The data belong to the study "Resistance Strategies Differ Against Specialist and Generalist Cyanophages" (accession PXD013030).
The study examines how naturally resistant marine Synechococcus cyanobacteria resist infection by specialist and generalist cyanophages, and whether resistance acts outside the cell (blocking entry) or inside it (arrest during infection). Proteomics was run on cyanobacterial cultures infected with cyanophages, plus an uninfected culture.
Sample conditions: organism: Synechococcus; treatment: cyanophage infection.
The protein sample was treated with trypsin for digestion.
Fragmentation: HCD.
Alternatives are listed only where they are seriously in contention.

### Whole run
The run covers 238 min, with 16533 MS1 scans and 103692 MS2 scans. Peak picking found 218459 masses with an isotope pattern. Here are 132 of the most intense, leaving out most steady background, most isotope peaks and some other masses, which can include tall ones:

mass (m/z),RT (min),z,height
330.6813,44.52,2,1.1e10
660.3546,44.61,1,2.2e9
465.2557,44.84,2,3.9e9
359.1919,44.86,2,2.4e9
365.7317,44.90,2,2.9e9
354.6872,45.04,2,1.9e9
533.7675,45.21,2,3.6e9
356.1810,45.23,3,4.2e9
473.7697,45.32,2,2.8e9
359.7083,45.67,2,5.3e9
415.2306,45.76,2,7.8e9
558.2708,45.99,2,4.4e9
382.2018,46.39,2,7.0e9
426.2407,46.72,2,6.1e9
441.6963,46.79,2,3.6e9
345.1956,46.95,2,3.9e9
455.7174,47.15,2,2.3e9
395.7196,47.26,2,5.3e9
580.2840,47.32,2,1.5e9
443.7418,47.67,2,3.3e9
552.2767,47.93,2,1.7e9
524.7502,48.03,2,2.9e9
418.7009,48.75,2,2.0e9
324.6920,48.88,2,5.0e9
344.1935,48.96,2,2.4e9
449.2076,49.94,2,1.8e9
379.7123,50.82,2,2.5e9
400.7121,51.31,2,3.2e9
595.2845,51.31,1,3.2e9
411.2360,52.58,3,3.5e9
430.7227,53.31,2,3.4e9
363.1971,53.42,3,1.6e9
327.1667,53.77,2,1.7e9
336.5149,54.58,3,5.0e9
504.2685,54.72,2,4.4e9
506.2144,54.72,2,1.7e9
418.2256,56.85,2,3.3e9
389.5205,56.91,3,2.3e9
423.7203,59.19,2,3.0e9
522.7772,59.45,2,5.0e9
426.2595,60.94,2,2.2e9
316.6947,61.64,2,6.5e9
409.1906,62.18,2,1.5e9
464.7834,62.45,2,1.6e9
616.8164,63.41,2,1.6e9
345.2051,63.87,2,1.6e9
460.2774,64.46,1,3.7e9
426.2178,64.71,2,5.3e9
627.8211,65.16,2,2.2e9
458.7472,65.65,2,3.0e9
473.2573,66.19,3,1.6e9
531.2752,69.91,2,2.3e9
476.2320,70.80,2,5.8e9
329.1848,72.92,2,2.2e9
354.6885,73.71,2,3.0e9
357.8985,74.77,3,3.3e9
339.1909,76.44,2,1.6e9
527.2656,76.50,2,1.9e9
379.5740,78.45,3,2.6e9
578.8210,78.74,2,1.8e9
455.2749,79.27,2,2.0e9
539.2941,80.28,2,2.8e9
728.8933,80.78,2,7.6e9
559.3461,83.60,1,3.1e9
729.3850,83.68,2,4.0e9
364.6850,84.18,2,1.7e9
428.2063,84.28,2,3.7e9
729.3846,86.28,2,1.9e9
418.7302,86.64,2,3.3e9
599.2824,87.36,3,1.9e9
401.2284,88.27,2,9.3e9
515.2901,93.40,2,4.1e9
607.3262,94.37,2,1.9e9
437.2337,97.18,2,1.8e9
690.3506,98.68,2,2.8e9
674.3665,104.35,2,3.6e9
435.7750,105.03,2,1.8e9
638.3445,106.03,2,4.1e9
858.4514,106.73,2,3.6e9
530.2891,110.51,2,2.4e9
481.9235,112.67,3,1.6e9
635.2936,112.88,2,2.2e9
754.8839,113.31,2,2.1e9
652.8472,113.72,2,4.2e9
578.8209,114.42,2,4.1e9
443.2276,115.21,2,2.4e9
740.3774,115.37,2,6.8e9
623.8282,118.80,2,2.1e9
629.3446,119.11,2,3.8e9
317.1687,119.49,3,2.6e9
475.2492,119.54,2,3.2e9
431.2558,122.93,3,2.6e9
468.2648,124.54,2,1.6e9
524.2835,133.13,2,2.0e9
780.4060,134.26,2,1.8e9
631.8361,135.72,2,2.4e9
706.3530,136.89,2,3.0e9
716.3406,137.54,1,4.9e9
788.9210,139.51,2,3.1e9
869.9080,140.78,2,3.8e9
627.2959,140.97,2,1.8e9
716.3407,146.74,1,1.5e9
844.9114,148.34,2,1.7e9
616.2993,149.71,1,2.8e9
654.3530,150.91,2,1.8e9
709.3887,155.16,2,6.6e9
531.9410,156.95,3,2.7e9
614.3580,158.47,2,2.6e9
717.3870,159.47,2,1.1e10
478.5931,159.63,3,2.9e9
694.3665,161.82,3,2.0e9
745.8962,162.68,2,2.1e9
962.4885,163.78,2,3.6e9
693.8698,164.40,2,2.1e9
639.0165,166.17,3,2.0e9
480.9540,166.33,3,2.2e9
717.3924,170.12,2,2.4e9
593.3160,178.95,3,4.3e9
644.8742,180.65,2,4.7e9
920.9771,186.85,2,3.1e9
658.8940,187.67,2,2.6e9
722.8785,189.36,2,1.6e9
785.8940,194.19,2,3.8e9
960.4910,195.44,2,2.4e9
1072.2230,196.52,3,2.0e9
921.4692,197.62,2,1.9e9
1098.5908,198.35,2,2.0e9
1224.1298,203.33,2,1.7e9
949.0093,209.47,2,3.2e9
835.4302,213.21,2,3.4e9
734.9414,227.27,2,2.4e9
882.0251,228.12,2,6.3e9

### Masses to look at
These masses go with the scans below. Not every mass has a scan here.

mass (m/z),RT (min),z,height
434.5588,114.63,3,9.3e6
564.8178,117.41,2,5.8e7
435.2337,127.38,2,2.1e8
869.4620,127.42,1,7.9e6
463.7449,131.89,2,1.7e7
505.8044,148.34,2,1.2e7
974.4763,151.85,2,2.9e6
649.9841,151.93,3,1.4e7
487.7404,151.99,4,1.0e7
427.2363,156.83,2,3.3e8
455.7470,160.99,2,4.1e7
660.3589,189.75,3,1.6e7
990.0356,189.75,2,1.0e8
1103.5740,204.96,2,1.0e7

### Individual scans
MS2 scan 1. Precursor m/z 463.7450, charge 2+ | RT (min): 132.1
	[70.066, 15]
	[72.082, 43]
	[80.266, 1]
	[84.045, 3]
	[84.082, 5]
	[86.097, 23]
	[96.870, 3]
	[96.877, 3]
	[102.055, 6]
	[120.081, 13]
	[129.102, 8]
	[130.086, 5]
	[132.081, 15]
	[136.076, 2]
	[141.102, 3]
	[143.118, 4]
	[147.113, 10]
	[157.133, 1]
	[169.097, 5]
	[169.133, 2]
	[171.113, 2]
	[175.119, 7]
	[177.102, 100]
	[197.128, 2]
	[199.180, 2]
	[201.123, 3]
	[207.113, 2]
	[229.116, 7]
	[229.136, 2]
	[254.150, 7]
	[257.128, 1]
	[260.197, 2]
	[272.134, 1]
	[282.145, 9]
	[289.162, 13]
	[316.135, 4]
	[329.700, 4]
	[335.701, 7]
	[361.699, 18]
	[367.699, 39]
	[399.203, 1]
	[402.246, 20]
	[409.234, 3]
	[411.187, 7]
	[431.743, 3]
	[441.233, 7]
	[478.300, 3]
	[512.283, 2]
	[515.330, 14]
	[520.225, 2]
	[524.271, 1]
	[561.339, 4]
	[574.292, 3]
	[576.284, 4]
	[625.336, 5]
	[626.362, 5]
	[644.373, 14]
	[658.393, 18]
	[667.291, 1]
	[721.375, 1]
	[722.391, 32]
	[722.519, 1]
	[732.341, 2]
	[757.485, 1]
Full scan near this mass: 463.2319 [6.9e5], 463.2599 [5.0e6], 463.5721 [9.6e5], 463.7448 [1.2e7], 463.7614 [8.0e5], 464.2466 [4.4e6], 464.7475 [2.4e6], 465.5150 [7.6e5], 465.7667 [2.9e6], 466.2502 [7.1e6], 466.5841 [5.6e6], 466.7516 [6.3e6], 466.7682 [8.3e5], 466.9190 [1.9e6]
Peak identities: {"y1 +K": 147.113, "y2 +I": 260.197, "y4 +AF": 478.300, "y5 +M(ox)": 625.336, "y6 +P": 722.391, "y6 2+": 361.699, "b4": 520.225, "b5 +F": 667.291, "y1-H2O": 129.102, "y1-NH3": 130.086, "y5-CH4SO": 561.339, "y6-CH4SO": 658.393, "y6-CH4SO 2+": 329.700, "a1": 177.102, "precursor-CH4SO 2+": 431.743, "int(PM(ox)AFI)": 576.284, "imm. P": 70.066, "imm. K-NH3": 84.082, "imm. L/I": 86.097, "imm. F": 120.081}
Potential peptides:
  (cam)-FPM(ox)AFIK [85%]

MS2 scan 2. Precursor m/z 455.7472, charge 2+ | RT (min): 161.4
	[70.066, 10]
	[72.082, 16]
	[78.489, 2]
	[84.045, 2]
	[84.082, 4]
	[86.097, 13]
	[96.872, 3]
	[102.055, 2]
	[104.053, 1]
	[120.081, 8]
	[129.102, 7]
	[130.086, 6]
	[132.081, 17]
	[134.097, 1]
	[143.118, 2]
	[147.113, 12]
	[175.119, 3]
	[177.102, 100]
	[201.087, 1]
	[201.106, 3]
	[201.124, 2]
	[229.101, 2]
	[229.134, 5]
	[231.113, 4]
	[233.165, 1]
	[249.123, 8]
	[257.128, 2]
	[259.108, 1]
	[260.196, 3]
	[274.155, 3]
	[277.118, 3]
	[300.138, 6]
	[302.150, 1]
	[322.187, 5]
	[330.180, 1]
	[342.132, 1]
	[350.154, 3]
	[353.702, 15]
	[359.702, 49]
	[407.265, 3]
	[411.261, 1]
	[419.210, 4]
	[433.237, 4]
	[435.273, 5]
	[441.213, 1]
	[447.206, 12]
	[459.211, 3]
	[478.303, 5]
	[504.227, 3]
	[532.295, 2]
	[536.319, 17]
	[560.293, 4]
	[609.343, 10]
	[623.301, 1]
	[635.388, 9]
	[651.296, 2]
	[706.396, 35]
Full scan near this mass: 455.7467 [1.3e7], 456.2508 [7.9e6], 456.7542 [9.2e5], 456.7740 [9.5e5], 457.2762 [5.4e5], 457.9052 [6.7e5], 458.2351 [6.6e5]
Compared with scan 1, this peptide measures about 16.00 Da lighter. Recurring here: that scan's y1, y2 and y4. Shifted by that mass, divided by the ion's charge: scan 1's b4 to 504.227, b5 to 651.296, y5 to 609.343, y6 to 706.396, y6 2+ to 353.702.
Peak identities: {"y1 +K": 147.113, "y2 +I": 260.196, "y3 +F": 407.265, "y4 +A": 478.303, "y5 +M": 609.343, "y6 +P": 706.396, "y6 2+": 353.702, "b2 +(cam)-FP": 302.150, "b4 +MA": 504.227, "b5 +F": 651.296, "y1-H2O": 129.102, "y1-NH3": 130.086, "a1": 177.102, "a2": 274.155, "a5": 623.301, "int(PM-CO)": 201.106, "int(PM)": 229.101, "int(PMA)": 300.138, "int(MAF)": 350.154, "int(PMAF)": 447.206, "int(PMAFI)": 560.293, "imm. P": 70.066, "imm. K-NH3": 84.082, "imm. L/I": 86.097, "imm. M": 104.053, "imm. F": 120.081}
Potential peptides:
  (cam)-FPMAFIK [85%]

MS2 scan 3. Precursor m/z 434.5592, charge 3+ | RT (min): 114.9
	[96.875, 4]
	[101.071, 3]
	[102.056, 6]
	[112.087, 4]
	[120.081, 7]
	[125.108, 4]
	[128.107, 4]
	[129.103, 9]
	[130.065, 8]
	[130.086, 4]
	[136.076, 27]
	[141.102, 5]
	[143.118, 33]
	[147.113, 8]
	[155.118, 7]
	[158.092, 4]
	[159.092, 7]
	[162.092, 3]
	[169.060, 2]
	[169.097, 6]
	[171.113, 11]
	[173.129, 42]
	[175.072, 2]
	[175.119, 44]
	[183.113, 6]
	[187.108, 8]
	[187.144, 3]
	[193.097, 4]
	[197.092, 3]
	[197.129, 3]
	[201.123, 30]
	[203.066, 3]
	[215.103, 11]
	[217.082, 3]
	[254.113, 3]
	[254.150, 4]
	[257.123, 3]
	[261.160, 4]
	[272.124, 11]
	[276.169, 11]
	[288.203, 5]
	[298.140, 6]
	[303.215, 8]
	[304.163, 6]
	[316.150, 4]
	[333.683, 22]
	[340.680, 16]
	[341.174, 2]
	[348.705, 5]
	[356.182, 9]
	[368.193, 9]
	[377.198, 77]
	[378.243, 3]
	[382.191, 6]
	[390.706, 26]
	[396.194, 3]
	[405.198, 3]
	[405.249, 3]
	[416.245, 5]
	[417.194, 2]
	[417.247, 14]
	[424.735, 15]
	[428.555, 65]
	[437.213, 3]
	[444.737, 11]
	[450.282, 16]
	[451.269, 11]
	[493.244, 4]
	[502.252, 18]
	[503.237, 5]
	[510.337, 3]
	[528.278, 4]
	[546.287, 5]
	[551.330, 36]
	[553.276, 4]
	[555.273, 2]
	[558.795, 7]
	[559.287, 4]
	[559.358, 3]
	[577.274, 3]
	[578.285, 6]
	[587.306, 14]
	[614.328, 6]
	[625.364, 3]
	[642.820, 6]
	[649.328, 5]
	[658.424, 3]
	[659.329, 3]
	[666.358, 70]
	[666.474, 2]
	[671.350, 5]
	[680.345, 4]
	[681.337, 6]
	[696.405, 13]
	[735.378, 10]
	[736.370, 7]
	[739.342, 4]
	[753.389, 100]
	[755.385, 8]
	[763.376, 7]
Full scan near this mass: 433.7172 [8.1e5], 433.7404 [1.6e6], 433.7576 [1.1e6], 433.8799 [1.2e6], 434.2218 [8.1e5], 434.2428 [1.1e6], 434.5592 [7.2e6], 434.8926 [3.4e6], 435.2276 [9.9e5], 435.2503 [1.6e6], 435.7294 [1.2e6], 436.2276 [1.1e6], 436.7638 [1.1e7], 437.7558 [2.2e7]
Peak identities: {"y1 +R": 175.119, "y2 +E": 304.163, "y3 +L": 417.247, "y4 +E": 546.287, "y6 2+ +RW": 444.737, "y7 2+ +D": 502.252, "y8 2+ +L": 558.795, "y9 2+ +G": 587.306, "y4-H2O": 528.278, "y7-H2O 2+": 493.244, "b2-NH3": 169.060, "b5-NH3": 553.276, "b9-H2O 2+": 555.273, "a1": 101.071, "a2": 158.092, "precursor-H2O 3+": 428.555, "imm. E": 102.056, "imm. R-NH3": 112.087, "imm. W": 159.092}
Potential peptides:
  QGLDRWELER [99%]

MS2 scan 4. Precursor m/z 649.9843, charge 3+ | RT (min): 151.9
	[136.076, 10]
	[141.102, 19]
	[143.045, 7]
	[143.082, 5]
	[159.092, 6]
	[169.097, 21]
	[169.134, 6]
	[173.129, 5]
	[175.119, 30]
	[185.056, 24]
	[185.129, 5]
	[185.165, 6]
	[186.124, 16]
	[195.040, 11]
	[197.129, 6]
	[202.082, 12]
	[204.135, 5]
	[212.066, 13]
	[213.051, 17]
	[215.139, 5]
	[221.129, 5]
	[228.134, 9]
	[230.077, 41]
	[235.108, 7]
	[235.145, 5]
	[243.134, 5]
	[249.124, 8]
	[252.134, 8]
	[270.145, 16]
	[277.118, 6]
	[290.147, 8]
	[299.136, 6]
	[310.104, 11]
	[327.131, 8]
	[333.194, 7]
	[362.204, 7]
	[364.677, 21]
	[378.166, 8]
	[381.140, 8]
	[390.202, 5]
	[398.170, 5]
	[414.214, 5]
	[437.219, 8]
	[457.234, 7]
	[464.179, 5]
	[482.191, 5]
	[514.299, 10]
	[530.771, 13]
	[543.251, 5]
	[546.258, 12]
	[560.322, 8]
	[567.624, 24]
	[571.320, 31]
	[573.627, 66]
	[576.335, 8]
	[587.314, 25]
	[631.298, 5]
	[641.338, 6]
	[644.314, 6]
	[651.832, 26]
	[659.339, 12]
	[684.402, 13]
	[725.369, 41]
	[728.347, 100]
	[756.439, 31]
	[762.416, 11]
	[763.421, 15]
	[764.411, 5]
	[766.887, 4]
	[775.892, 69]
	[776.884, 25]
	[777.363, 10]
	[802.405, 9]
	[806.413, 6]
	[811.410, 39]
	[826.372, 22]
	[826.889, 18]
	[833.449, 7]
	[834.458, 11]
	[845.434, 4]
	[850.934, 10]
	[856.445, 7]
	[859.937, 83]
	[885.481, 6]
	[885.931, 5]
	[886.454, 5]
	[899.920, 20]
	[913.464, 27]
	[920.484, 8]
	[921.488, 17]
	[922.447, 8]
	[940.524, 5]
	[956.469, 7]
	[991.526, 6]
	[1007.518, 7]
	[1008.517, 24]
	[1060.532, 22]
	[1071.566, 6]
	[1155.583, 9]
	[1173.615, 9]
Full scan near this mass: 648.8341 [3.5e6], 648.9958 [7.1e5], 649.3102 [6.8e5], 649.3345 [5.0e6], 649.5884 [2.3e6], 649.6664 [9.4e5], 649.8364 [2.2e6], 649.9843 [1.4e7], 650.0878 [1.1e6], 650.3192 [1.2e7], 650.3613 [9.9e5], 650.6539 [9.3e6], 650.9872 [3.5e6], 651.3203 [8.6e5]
Peak identities: {"y1 +R": 175.119, "y2 +D": 290.147, "y3 +F": 437.219, "y5 +GH": 631.298, "y6 +P": 728.347, "y6 2+": 364.677, "y7 +K": 856.445, "y8 +G": 913.464, "y8 2+": 457.234, "y9 +F": 1060.532, "y9 2+": 530.771, "y10 +L": 1173.615, "y10 2+": 587.314, "y11 2+ +E": 651.832, "y12 2+ +F": 725.369, "y13 2+ +T": 775.892, "y14 2+ +A": 811.410, "y15 2+ +P": 859.937, "y15 3+": 573.627, "b2 +DN": 230.077, "b3 +P": 327.131, "b4 +A": 398.170, "y13-H2O 2+": 766.887, "y14-H2O 2+": 802.405, "y15-H2O 2+": 850.934, "b2-H2O": 212.066, "b2-NH3": 213.051, "b3-NH3": 310.104, "b4-NH3": 381.140, "b5-NH3": 482.191, "a2": 202.082, "a3": 299.136, "precursor-NH3 3+": 644.314, "int(PA-CO)": 141.102, "int(PA)": 169.097, "int(GK)": 186.124, "int(EL-CO)": 215.139, "int(TF-CO)": 221.129, "int(EL)": 243.134, "int(TF)": 249.124, "int(PAT-H2O)": 252.134, "int(PAT)": 270.145, "int(FE)": 277.118, "int(FGK)": 333.194, "int(TFE)": 378.166, "int(FEL)": 390.202, "int(PATFE)": 546.258, "int(PATFEL)": 659.339}
Potential peptides:
  DNPATFELFGKPGHFDR [99%]

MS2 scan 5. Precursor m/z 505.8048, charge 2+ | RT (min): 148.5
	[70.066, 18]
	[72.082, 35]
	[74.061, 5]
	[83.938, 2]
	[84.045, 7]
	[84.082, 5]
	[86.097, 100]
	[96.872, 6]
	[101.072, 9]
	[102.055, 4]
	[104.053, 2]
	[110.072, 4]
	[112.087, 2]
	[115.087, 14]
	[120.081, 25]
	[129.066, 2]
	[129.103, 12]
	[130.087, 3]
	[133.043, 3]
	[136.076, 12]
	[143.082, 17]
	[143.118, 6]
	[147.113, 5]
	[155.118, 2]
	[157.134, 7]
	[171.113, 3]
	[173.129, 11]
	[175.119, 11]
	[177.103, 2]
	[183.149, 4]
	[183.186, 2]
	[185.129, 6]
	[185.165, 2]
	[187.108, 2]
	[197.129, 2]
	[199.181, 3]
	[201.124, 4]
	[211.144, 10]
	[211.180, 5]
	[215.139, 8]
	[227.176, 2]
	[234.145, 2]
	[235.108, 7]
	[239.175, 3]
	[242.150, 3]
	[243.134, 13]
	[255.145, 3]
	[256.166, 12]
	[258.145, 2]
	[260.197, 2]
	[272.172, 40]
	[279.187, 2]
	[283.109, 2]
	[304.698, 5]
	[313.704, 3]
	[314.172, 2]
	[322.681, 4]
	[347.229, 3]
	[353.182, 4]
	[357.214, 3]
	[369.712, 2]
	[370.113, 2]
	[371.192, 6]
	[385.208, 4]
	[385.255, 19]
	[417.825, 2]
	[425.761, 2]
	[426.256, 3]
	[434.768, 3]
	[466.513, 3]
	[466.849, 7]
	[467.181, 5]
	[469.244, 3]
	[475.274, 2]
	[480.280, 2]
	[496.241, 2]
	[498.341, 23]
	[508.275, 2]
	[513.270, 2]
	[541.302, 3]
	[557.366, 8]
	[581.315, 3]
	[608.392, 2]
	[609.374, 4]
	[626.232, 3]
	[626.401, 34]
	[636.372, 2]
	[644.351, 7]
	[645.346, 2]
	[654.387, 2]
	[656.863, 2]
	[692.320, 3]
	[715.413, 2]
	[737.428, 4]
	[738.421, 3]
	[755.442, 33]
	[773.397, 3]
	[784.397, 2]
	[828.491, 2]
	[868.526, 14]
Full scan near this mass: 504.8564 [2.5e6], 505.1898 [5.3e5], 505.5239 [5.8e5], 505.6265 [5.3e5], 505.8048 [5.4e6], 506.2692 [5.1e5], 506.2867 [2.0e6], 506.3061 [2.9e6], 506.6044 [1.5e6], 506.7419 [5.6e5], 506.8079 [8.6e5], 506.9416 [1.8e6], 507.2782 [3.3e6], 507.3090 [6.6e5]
Peak identities: {"y1 +R": 175.119, "y2 +P": 272.172, "y3 +L": 385.255, "y4 +L": 498.341, "y5 +Q": 626.401, "y5 2+": 313.704, "y6 +E": 755.442, "y7 +L": 868.526, "y7 2+": 434.768, "b2 +AA": 143.082, "b3 +L": 256.166, "b4 +E": 385.208, "b5 +Q": 513.270, "y2-NH3": 255.145, "y5-NH3": 609.374, "y6-H2O": 737.428, "y6-NH3": 738.421, "y6-NH3 2+": 369.712, "y7-H2O 2+": 425.761, "y7-NH3 2+": 426.256, "b5-NH3": 496.241, "a2": 115.087, "a4": 357.214, "int(AL-CO)": 157.134, "int(LP-CO)": 183.149, "int(AL)": 185.129, "int(LL-CO)": 199.181, "int(LP)": 211.144, "int(LE-CO)": 215.139, "int(LL)": 227.176, "int(QL)": 242.150, "int(LE)": 243.134, "int(ALE)": 314.172, "int(LEQ-H2O)": 353.182, "int(LEQ)": 371.192, "imm. P": 70.066, "imm. E-H2O": 84.045, "imm. L/I": 86.097, "imm. Q": 101.072, "imm. E": 102.055, "imm. R-NH3": 112.087}
Potential peptides:
  AALEQLLPR [99%]

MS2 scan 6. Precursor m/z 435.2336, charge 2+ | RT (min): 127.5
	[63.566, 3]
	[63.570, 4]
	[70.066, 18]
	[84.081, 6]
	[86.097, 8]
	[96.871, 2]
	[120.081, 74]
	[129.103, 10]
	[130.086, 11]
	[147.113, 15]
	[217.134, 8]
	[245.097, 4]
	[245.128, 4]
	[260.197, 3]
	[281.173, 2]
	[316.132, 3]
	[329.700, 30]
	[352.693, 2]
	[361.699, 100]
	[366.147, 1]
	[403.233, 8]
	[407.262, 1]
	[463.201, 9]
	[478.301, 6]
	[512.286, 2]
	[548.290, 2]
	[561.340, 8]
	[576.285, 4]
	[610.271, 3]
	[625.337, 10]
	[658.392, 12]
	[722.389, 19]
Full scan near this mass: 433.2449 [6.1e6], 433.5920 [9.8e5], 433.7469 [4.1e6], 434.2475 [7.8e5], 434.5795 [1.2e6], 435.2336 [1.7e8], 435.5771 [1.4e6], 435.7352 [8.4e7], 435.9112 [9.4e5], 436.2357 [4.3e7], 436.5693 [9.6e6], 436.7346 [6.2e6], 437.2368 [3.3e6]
Compared with scan 1, this peptide measures about 57.02 Da lighter. Recurring here: scan 1's y1, y2, y4, y5, y6 and y6 2+. Moved by the same mass: scan 1's b4 to 463.201, b5 to 610.271.
Peak identities: {"y1 +K": 147.113, "y2 +I": 260.197, "y3 +F": 407.262, "y4 +A": 478.301, "y5 +M(ox)": 625.337, "y6 +P": 722.389, "y6 2+": 361.699, "b2 +FP": 245.128, "b4 +M(ox)A": 463.201, "b5 +F": 610.271, "y1-H2O": 129.103, "y1-NH3": 130.086, "y5-CH4SO": 561.340, "y6-CH4SO": 658.392, "y6-CH4SO 2+": 329.700, "a2": 217.134, "precursor-CH4SO 2+": 403.233, "int(PM(ox))": 245.097, "int(PM(ox)A)": 316.132, "int(M(ox)AF)": 366.147, "int(PM(ox)AFI)": 576.285, "imm. P": 70.066, "imm. K-NH3": 84.081, "imm. L/I": 86.097, "imm. F": 120.081}
Potential peptides:
  FPM(ox)AFIK [99%]

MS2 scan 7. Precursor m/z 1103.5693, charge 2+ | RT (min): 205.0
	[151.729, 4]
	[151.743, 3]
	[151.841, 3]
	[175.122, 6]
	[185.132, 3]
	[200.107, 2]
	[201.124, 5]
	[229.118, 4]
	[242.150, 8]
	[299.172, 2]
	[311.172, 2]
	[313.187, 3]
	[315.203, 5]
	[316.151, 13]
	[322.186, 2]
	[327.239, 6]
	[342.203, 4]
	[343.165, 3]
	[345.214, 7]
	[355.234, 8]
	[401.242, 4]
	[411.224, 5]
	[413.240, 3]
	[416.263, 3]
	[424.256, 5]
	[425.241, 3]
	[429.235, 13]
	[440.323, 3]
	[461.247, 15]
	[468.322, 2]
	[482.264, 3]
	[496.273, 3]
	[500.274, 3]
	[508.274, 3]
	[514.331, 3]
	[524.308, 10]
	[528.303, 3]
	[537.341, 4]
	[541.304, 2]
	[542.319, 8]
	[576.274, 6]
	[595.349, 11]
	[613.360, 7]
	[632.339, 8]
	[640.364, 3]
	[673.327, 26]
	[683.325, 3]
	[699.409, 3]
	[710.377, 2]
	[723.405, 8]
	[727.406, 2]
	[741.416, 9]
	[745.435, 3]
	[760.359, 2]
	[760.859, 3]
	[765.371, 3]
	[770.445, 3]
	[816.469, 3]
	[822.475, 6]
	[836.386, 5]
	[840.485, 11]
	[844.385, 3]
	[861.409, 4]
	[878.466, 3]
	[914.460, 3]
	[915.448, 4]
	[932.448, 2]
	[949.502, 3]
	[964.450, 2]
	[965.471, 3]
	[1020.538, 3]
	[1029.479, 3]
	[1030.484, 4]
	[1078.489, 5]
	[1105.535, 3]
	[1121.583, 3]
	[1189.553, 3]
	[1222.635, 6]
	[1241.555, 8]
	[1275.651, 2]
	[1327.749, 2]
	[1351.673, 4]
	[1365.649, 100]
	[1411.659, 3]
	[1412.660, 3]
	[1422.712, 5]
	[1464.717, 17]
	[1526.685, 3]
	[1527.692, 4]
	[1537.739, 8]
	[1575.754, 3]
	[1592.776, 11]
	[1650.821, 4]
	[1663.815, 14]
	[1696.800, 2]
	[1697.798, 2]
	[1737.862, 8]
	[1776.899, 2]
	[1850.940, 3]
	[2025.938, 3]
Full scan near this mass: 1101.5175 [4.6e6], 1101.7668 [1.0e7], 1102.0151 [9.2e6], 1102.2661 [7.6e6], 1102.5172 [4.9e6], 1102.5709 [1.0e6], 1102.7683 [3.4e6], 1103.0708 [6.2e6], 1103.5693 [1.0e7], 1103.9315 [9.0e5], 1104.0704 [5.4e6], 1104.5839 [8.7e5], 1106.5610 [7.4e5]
Peak identities: {"y1 +R": 175.122, "y3 +QL": 416.263, "y5 +SE": 632.339, "y9": 1105.535, "y11 +PY": 1365.649, "y11 2+": 683.325, "y12 +V": 1464.717, "y13 +Q": 1592.776, "y14 +A": 1663.815, "y15 +L": 1776.899, "b2 +TV": 201.124, "b3 +D": 316.151, "b4 +L": 429.235, "b5 +L": 542.319, "b6 +A": 613.360, "b7 +Q": 741.416, "b8 +V": 840.485, "y6-H2O": 727.406, "y13-NH3": 1575.754, "b4-H2O": 411.224, "b5-H2O": 524.308, "b6-H2O": 595.349, "b7-H2O": 723.405, "b8-H2O": 822.475, "a4": 401.242, "int(DL)": 229.118, "int(QL)": 242.150, "int(AQV)": 299.172, "int(LAQ)": 313.187, "int(DLL)": 342.203, "int(DLLA)": 413.240}
Potential peptides:
  TVDLLAQVPYC(cam)EAISEQLR with an M+1 precursor [99%]

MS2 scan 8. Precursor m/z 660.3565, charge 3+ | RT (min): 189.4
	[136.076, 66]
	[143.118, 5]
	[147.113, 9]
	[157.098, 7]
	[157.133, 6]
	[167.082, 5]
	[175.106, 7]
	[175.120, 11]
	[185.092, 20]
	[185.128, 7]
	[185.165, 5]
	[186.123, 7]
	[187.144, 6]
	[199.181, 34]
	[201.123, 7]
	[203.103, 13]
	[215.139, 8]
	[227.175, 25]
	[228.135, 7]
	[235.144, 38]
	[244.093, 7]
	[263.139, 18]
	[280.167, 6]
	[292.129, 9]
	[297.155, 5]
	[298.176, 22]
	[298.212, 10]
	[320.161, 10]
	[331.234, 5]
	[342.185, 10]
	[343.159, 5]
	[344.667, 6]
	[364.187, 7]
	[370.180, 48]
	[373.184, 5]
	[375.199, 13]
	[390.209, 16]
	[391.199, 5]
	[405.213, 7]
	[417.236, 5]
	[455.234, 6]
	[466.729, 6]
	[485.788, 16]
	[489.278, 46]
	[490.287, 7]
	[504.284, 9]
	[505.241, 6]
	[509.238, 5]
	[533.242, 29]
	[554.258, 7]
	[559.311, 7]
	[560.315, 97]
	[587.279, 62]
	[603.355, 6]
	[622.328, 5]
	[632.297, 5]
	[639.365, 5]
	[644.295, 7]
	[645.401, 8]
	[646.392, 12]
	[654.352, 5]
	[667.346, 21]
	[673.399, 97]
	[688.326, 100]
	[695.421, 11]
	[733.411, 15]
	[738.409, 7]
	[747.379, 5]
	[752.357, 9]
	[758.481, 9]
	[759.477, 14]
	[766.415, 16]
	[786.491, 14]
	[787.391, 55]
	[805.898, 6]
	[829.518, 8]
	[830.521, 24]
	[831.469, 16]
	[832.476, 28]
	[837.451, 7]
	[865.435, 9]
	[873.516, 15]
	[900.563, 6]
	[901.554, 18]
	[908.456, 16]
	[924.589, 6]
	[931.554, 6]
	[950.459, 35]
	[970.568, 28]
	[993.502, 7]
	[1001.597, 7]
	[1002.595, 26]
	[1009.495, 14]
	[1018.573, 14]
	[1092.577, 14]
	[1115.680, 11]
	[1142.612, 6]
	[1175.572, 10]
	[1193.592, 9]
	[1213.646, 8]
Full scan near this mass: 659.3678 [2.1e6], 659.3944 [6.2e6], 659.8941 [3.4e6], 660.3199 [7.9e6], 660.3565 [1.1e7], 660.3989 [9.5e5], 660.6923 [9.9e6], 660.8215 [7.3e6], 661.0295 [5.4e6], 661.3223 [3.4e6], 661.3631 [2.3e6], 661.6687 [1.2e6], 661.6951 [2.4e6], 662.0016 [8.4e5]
Peak identities: {"y1 +R": 175.120, "y3 +NT": 390.209, "y4 +V": 489.278, "y5 +A": 560.315, "y6 +L": 673.399, "y7 +I": 786.491, "y8 +S": 873.516, "y9 +P": 970.568, "y9 2+": 485.788, "y11 +GD": 1142.612, "y12 +A": 1213.646, "b2 +YV": 263.139, "b3 +G": 320.161, "b5 +YA": 554.258, "b6 +L": 667.346, "b7 +V": 766.415, "b8 +A": 837.451, "b10 +GD": 1009.495, "b12 +PS": 1193.592, "y3-NH3": 373.184, "b12-H2O": 1175.572, "a2": 235.144, "precursor-H2O 3+": 654.352, "int(VAG)": 228.135, "int(AGD)": 244.093, "int(PSI-H2O)": 280.167, "int(GYA)": 292.129, "int(PSI)": 298.176, "int(ILA)": 298.212, "int(VAGD)": 343.159, "int(VGYA)": 391.199, "int(GYAL)": 405.213, "imm. Y": 136.076}
Potential peptides:
  YVGYALVAGDPSILAVNTR [99%]
Probably co-isolated: TTLTAAITNVLAK, 2+, precursor 658.89. Ions: y1 147.113, b2 203.103, y3 331.234, b4 417.236, b6 559.311, y7 758.481, y8 829.518, y10 1001.597

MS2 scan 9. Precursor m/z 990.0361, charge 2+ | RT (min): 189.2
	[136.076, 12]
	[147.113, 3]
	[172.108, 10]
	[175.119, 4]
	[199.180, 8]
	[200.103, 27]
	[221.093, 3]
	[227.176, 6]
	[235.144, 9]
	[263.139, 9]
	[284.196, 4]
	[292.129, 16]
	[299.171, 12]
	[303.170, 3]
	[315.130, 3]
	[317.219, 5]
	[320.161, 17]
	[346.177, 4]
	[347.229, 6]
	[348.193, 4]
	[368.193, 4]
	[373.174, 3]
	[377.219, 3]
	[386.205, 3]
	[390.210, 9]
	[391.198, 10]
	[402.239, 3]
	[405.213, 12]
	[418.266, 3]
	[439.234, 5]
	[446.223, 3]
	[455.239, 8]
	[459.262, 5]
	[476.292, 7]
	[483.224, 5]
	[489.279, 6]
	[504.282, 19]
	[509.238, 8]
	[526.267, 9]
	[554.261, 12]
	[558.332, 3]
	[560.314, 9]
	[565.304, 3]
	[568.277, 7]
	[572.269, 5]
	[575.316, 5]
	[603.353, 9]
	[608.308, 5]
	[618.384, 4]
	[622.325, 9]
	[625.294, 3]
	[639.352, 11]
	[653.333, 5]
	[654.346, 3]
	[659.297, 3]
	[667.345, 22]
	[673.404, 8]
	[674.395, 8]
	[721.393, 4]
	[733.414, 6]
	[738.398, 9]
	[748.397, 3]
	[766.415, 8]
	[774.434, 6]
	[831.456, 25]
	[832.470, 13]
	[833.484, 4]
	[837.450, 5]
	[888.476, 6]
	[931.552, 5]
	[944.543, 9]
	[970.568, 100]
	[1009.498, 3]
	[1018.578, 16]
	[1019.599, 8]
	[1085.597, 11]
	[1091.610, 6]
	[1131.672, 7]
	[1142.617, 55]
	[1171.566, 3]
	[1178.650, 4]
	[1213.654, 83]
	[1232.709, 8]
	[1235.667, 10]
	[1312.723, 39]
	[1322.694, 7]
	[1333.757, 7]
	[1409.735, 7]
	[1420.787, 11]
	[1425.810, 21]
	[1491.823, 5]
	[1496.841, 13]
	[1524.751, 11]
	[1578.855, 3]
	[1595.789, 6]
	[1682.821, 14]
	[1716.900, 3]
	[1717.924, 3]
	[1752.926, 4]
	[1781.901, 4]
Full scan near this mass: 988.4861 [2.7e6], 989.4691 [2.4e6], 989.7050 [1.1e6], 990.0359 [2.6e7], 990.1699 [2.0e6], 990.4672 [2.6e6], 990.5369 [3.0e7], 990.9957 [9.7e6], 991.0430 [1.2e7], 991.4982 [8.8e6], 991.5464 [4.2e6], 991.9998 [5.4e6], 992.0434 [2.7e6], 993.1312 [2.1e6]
Same neutral mass as scan 8, at another charge and at about the same time. The peaks in common include that scan's y1, y3, y4, y5, y6, y9, y11 and y12.
Peak identities: {"y1 +R": 175.119, "y3 +NT": 390.210, "y4 +V": 489.279, "y5 +A": 560.314, "y6 +L": 673.404, "y9 +PSI": 970.568, "y10 +D": 1085.597, "y11 +G": 1142.617, "y12 +A": 1213.654, "y13 +V": 1312.723, "y14 +L": 1425.810, "y15 +A": 1496.841, "b2 +YV": 263.139, "b3 +G": 320.161, "b4 +Y": 483.224, "b5 +A": 554.261, "b6 +L": 667.345, "b7 +V": 766.415, "b8 +A": 837.450, "b10 +GD": 1009.498, "b7-H2O": 748.397, "a2": 235.144, "a5": 526.267, "a6": 639.352, "int(IL-CO)": 199.180, "int(GY)": 221.093, "int(IL)": 227.176, "int(ALV)": 284.196, "int(GYA)": 292.129, "int(YAL)": 348.193, "int(AVNT)": 386.205, "int(VGYA)": 391.198, "int(GYAL)": 405.213, "imm. Y": 136.076}
Potential peptides:
  YVGYALVAGDPSILAVNTR [99%]

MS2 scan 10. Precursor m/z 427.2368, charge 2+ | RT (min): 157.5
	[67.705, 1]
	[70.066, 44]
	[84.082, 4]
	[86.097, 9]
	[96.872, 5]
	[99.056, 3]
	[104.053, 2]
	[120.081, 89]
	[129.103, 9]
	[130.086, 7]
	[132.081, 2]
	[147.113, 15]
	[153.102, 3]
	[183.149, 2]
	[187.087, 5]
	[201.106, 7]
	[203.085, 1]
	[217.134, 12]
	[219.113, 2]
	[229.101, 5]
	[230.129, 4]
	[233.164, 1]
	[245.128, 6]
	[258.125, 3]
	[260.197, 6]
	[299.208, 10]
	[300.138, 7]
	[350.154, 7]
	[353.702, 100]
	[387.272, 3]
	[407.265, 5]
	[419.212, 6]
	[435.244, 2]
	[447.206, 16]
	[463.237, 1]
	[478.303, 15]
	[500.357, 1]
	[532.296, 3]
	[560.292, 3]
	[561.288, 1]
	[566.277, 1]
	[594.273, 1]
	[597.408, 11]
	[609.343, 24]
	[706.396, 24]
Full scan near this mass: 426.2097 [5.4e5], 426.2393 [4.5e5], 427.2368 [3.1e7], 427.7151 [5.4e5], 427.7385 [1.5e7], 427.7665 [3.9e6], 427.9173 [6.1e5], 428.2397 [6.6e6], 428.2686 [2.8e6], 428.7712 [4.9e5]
Compared with scan 2, this peptide measures about 57.02 Da lighter. Recurring here: that scan's y1, y2, y3, y4, y5, y6 and y6 2+. Moved by the same mass: that scan's b2 to 245.128, b4 to 447.206, b5 to 594.273.
Peak identities: {"y1 +K": 147.113, "y2 +I": 260.197, "y3 +F": 407.265, "y4 +A": 478.303, "y5 +M": 609.343, "y6 +P": 706.396, "y6 2+": 353.702, "b2 +FP": 245.128, "b4 +MA": 447.206, "b5 +F": 594.273, "y1-H2O": 129.103, "y1-NH3": 130.086, "a2": 217.134, "a4": 419.212, "a5": 566.277, "int(PM-CO)": 201.106, "int(MA)": 203.085, "int(AF)": 219.113, "int(PM)": 229.101, "int(PMA)": 300.138, "int(MAF)": 350.154, "int(MAFI)": 463.237, "int(PMAFI)": 560.292, "imm. P": 70.066, "imm. K-NH3": 84.082, "imm. L/I": 86.097, "imm. M": 104.053, "imm. F": 120.081}
Potential peptides:
  FPMAFIK [99%]

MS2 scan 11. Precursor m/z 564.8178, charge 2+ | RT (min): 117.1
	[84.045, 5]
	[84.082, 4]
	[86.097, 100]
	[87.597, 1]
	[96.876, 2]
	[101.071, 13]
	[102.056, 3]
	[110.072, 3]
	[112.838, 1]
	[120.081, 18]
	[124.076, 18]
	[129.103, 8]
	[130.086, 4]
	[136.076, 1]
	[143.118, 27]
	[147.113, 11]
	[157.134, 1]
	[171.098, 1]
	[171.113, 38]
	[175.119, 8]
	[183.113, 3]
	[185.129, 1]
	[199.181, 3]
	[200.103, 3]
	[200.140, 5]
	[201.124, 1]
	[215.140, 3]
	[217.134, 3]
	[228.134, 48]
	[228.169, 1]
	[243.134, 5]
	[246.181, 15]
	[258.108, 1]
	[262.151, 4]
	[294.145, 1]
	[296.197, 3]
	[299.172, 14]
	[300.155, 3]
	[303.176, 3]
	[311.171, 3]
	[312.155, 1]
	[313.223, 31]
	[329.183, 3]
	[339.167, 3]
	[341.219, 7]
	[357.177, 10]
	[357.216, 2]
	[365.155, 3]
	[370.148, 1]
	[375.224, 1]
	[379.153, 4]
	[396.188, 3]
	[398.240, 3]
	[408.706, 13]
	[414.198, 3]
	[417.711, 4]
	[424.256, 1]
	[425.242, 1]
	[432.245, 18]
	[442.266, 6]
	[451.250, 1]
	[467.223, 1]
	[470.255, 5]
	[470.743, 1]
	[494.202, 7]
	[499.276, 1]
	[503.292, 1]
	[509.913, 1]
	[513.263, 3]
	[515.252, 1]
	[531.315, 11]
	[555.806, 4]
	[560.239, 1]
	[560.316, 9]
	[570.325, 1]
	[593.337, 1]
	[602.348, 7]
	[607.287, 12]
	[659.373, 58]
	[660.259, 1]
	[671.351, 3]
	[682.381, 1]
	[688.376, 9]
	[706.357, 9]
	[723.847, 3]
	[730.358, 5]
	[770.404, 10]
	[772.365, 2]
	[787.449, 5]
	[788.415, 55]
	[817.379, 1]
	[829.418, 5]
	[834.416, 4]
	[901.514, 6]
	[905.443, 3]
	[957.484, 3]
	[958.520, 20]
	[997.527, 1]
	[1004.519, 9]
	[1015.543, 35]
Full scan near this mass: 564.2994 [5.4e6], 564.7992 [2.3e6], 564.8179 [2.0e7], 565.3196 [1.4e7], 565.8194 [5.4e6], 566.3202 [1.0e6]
Peak identities: {"y1 +K": 147.113, "y2 +V": 246.181, "y3 +E": 375.224, "y4 +G": 432.245, "y5 +V": 531.315, "y6 +A": 602.348, "y7 +G": 659.373, "y8 +E": 788.415, "y9 2+ +L": 451.250, "y10 +G": 958.520, "y11 +G": 1015.543, "b2 +LG": 171.113, "b3 +G": 228.134, "b4 +L": 341.219, "y1-H2O": 129.103, "y1-NH3": 130.086, "y2-H2O": 228.169, "y3-H2O": 357.216, "y8-H2O": 770.404, "y11-H2O": 997.527, "a2": 143.118, "a3": 200.140, "a4": 313.223, "int(LE-CO)": 215.140, "int(LE)": 243.134, "int(EGA)": 258.108, "int(GLE)": 300.155, "int(GGLE)": 357.177, "imm. E-H2O": 84.045, "imm. K-NH3": 84.082, "imm. L/I": 86.097, "imm. E": 102.056}
Potential peptides:
  LGGLEGAVGEVK [99%]

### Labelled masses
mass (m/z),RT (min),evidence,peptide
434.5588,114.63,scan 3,QGLDRWELER
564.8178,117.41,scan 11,LGGLEGAVGEVK
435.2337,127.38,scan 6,FPM(ox)AFIK
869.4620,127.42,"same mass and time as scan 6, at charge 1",FPM(ox)AFIK
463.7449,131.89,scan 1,(cam)-FPM(ox)AFIK
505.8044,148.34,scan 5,AALEQLLPR
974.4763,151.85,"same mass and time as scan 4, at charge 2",DNPATFELFGKPGHFDR
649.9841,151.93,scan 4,DNPATFELFGKPGHFDR
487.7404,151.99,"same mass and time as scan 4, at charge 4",DNPATFELFGKPGHFDR
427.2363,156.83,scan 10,FPMAFIK
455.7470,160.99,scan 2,(cam)-FPMAFIK
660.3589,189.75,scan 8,YVGYALVAGDPSILAVNTR
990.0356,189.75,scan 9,YVGYALVAGDPSILAVNTR
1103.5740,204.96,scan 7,TVDLLAQVPYC(cam)EAISEQLR with an M+1 precursor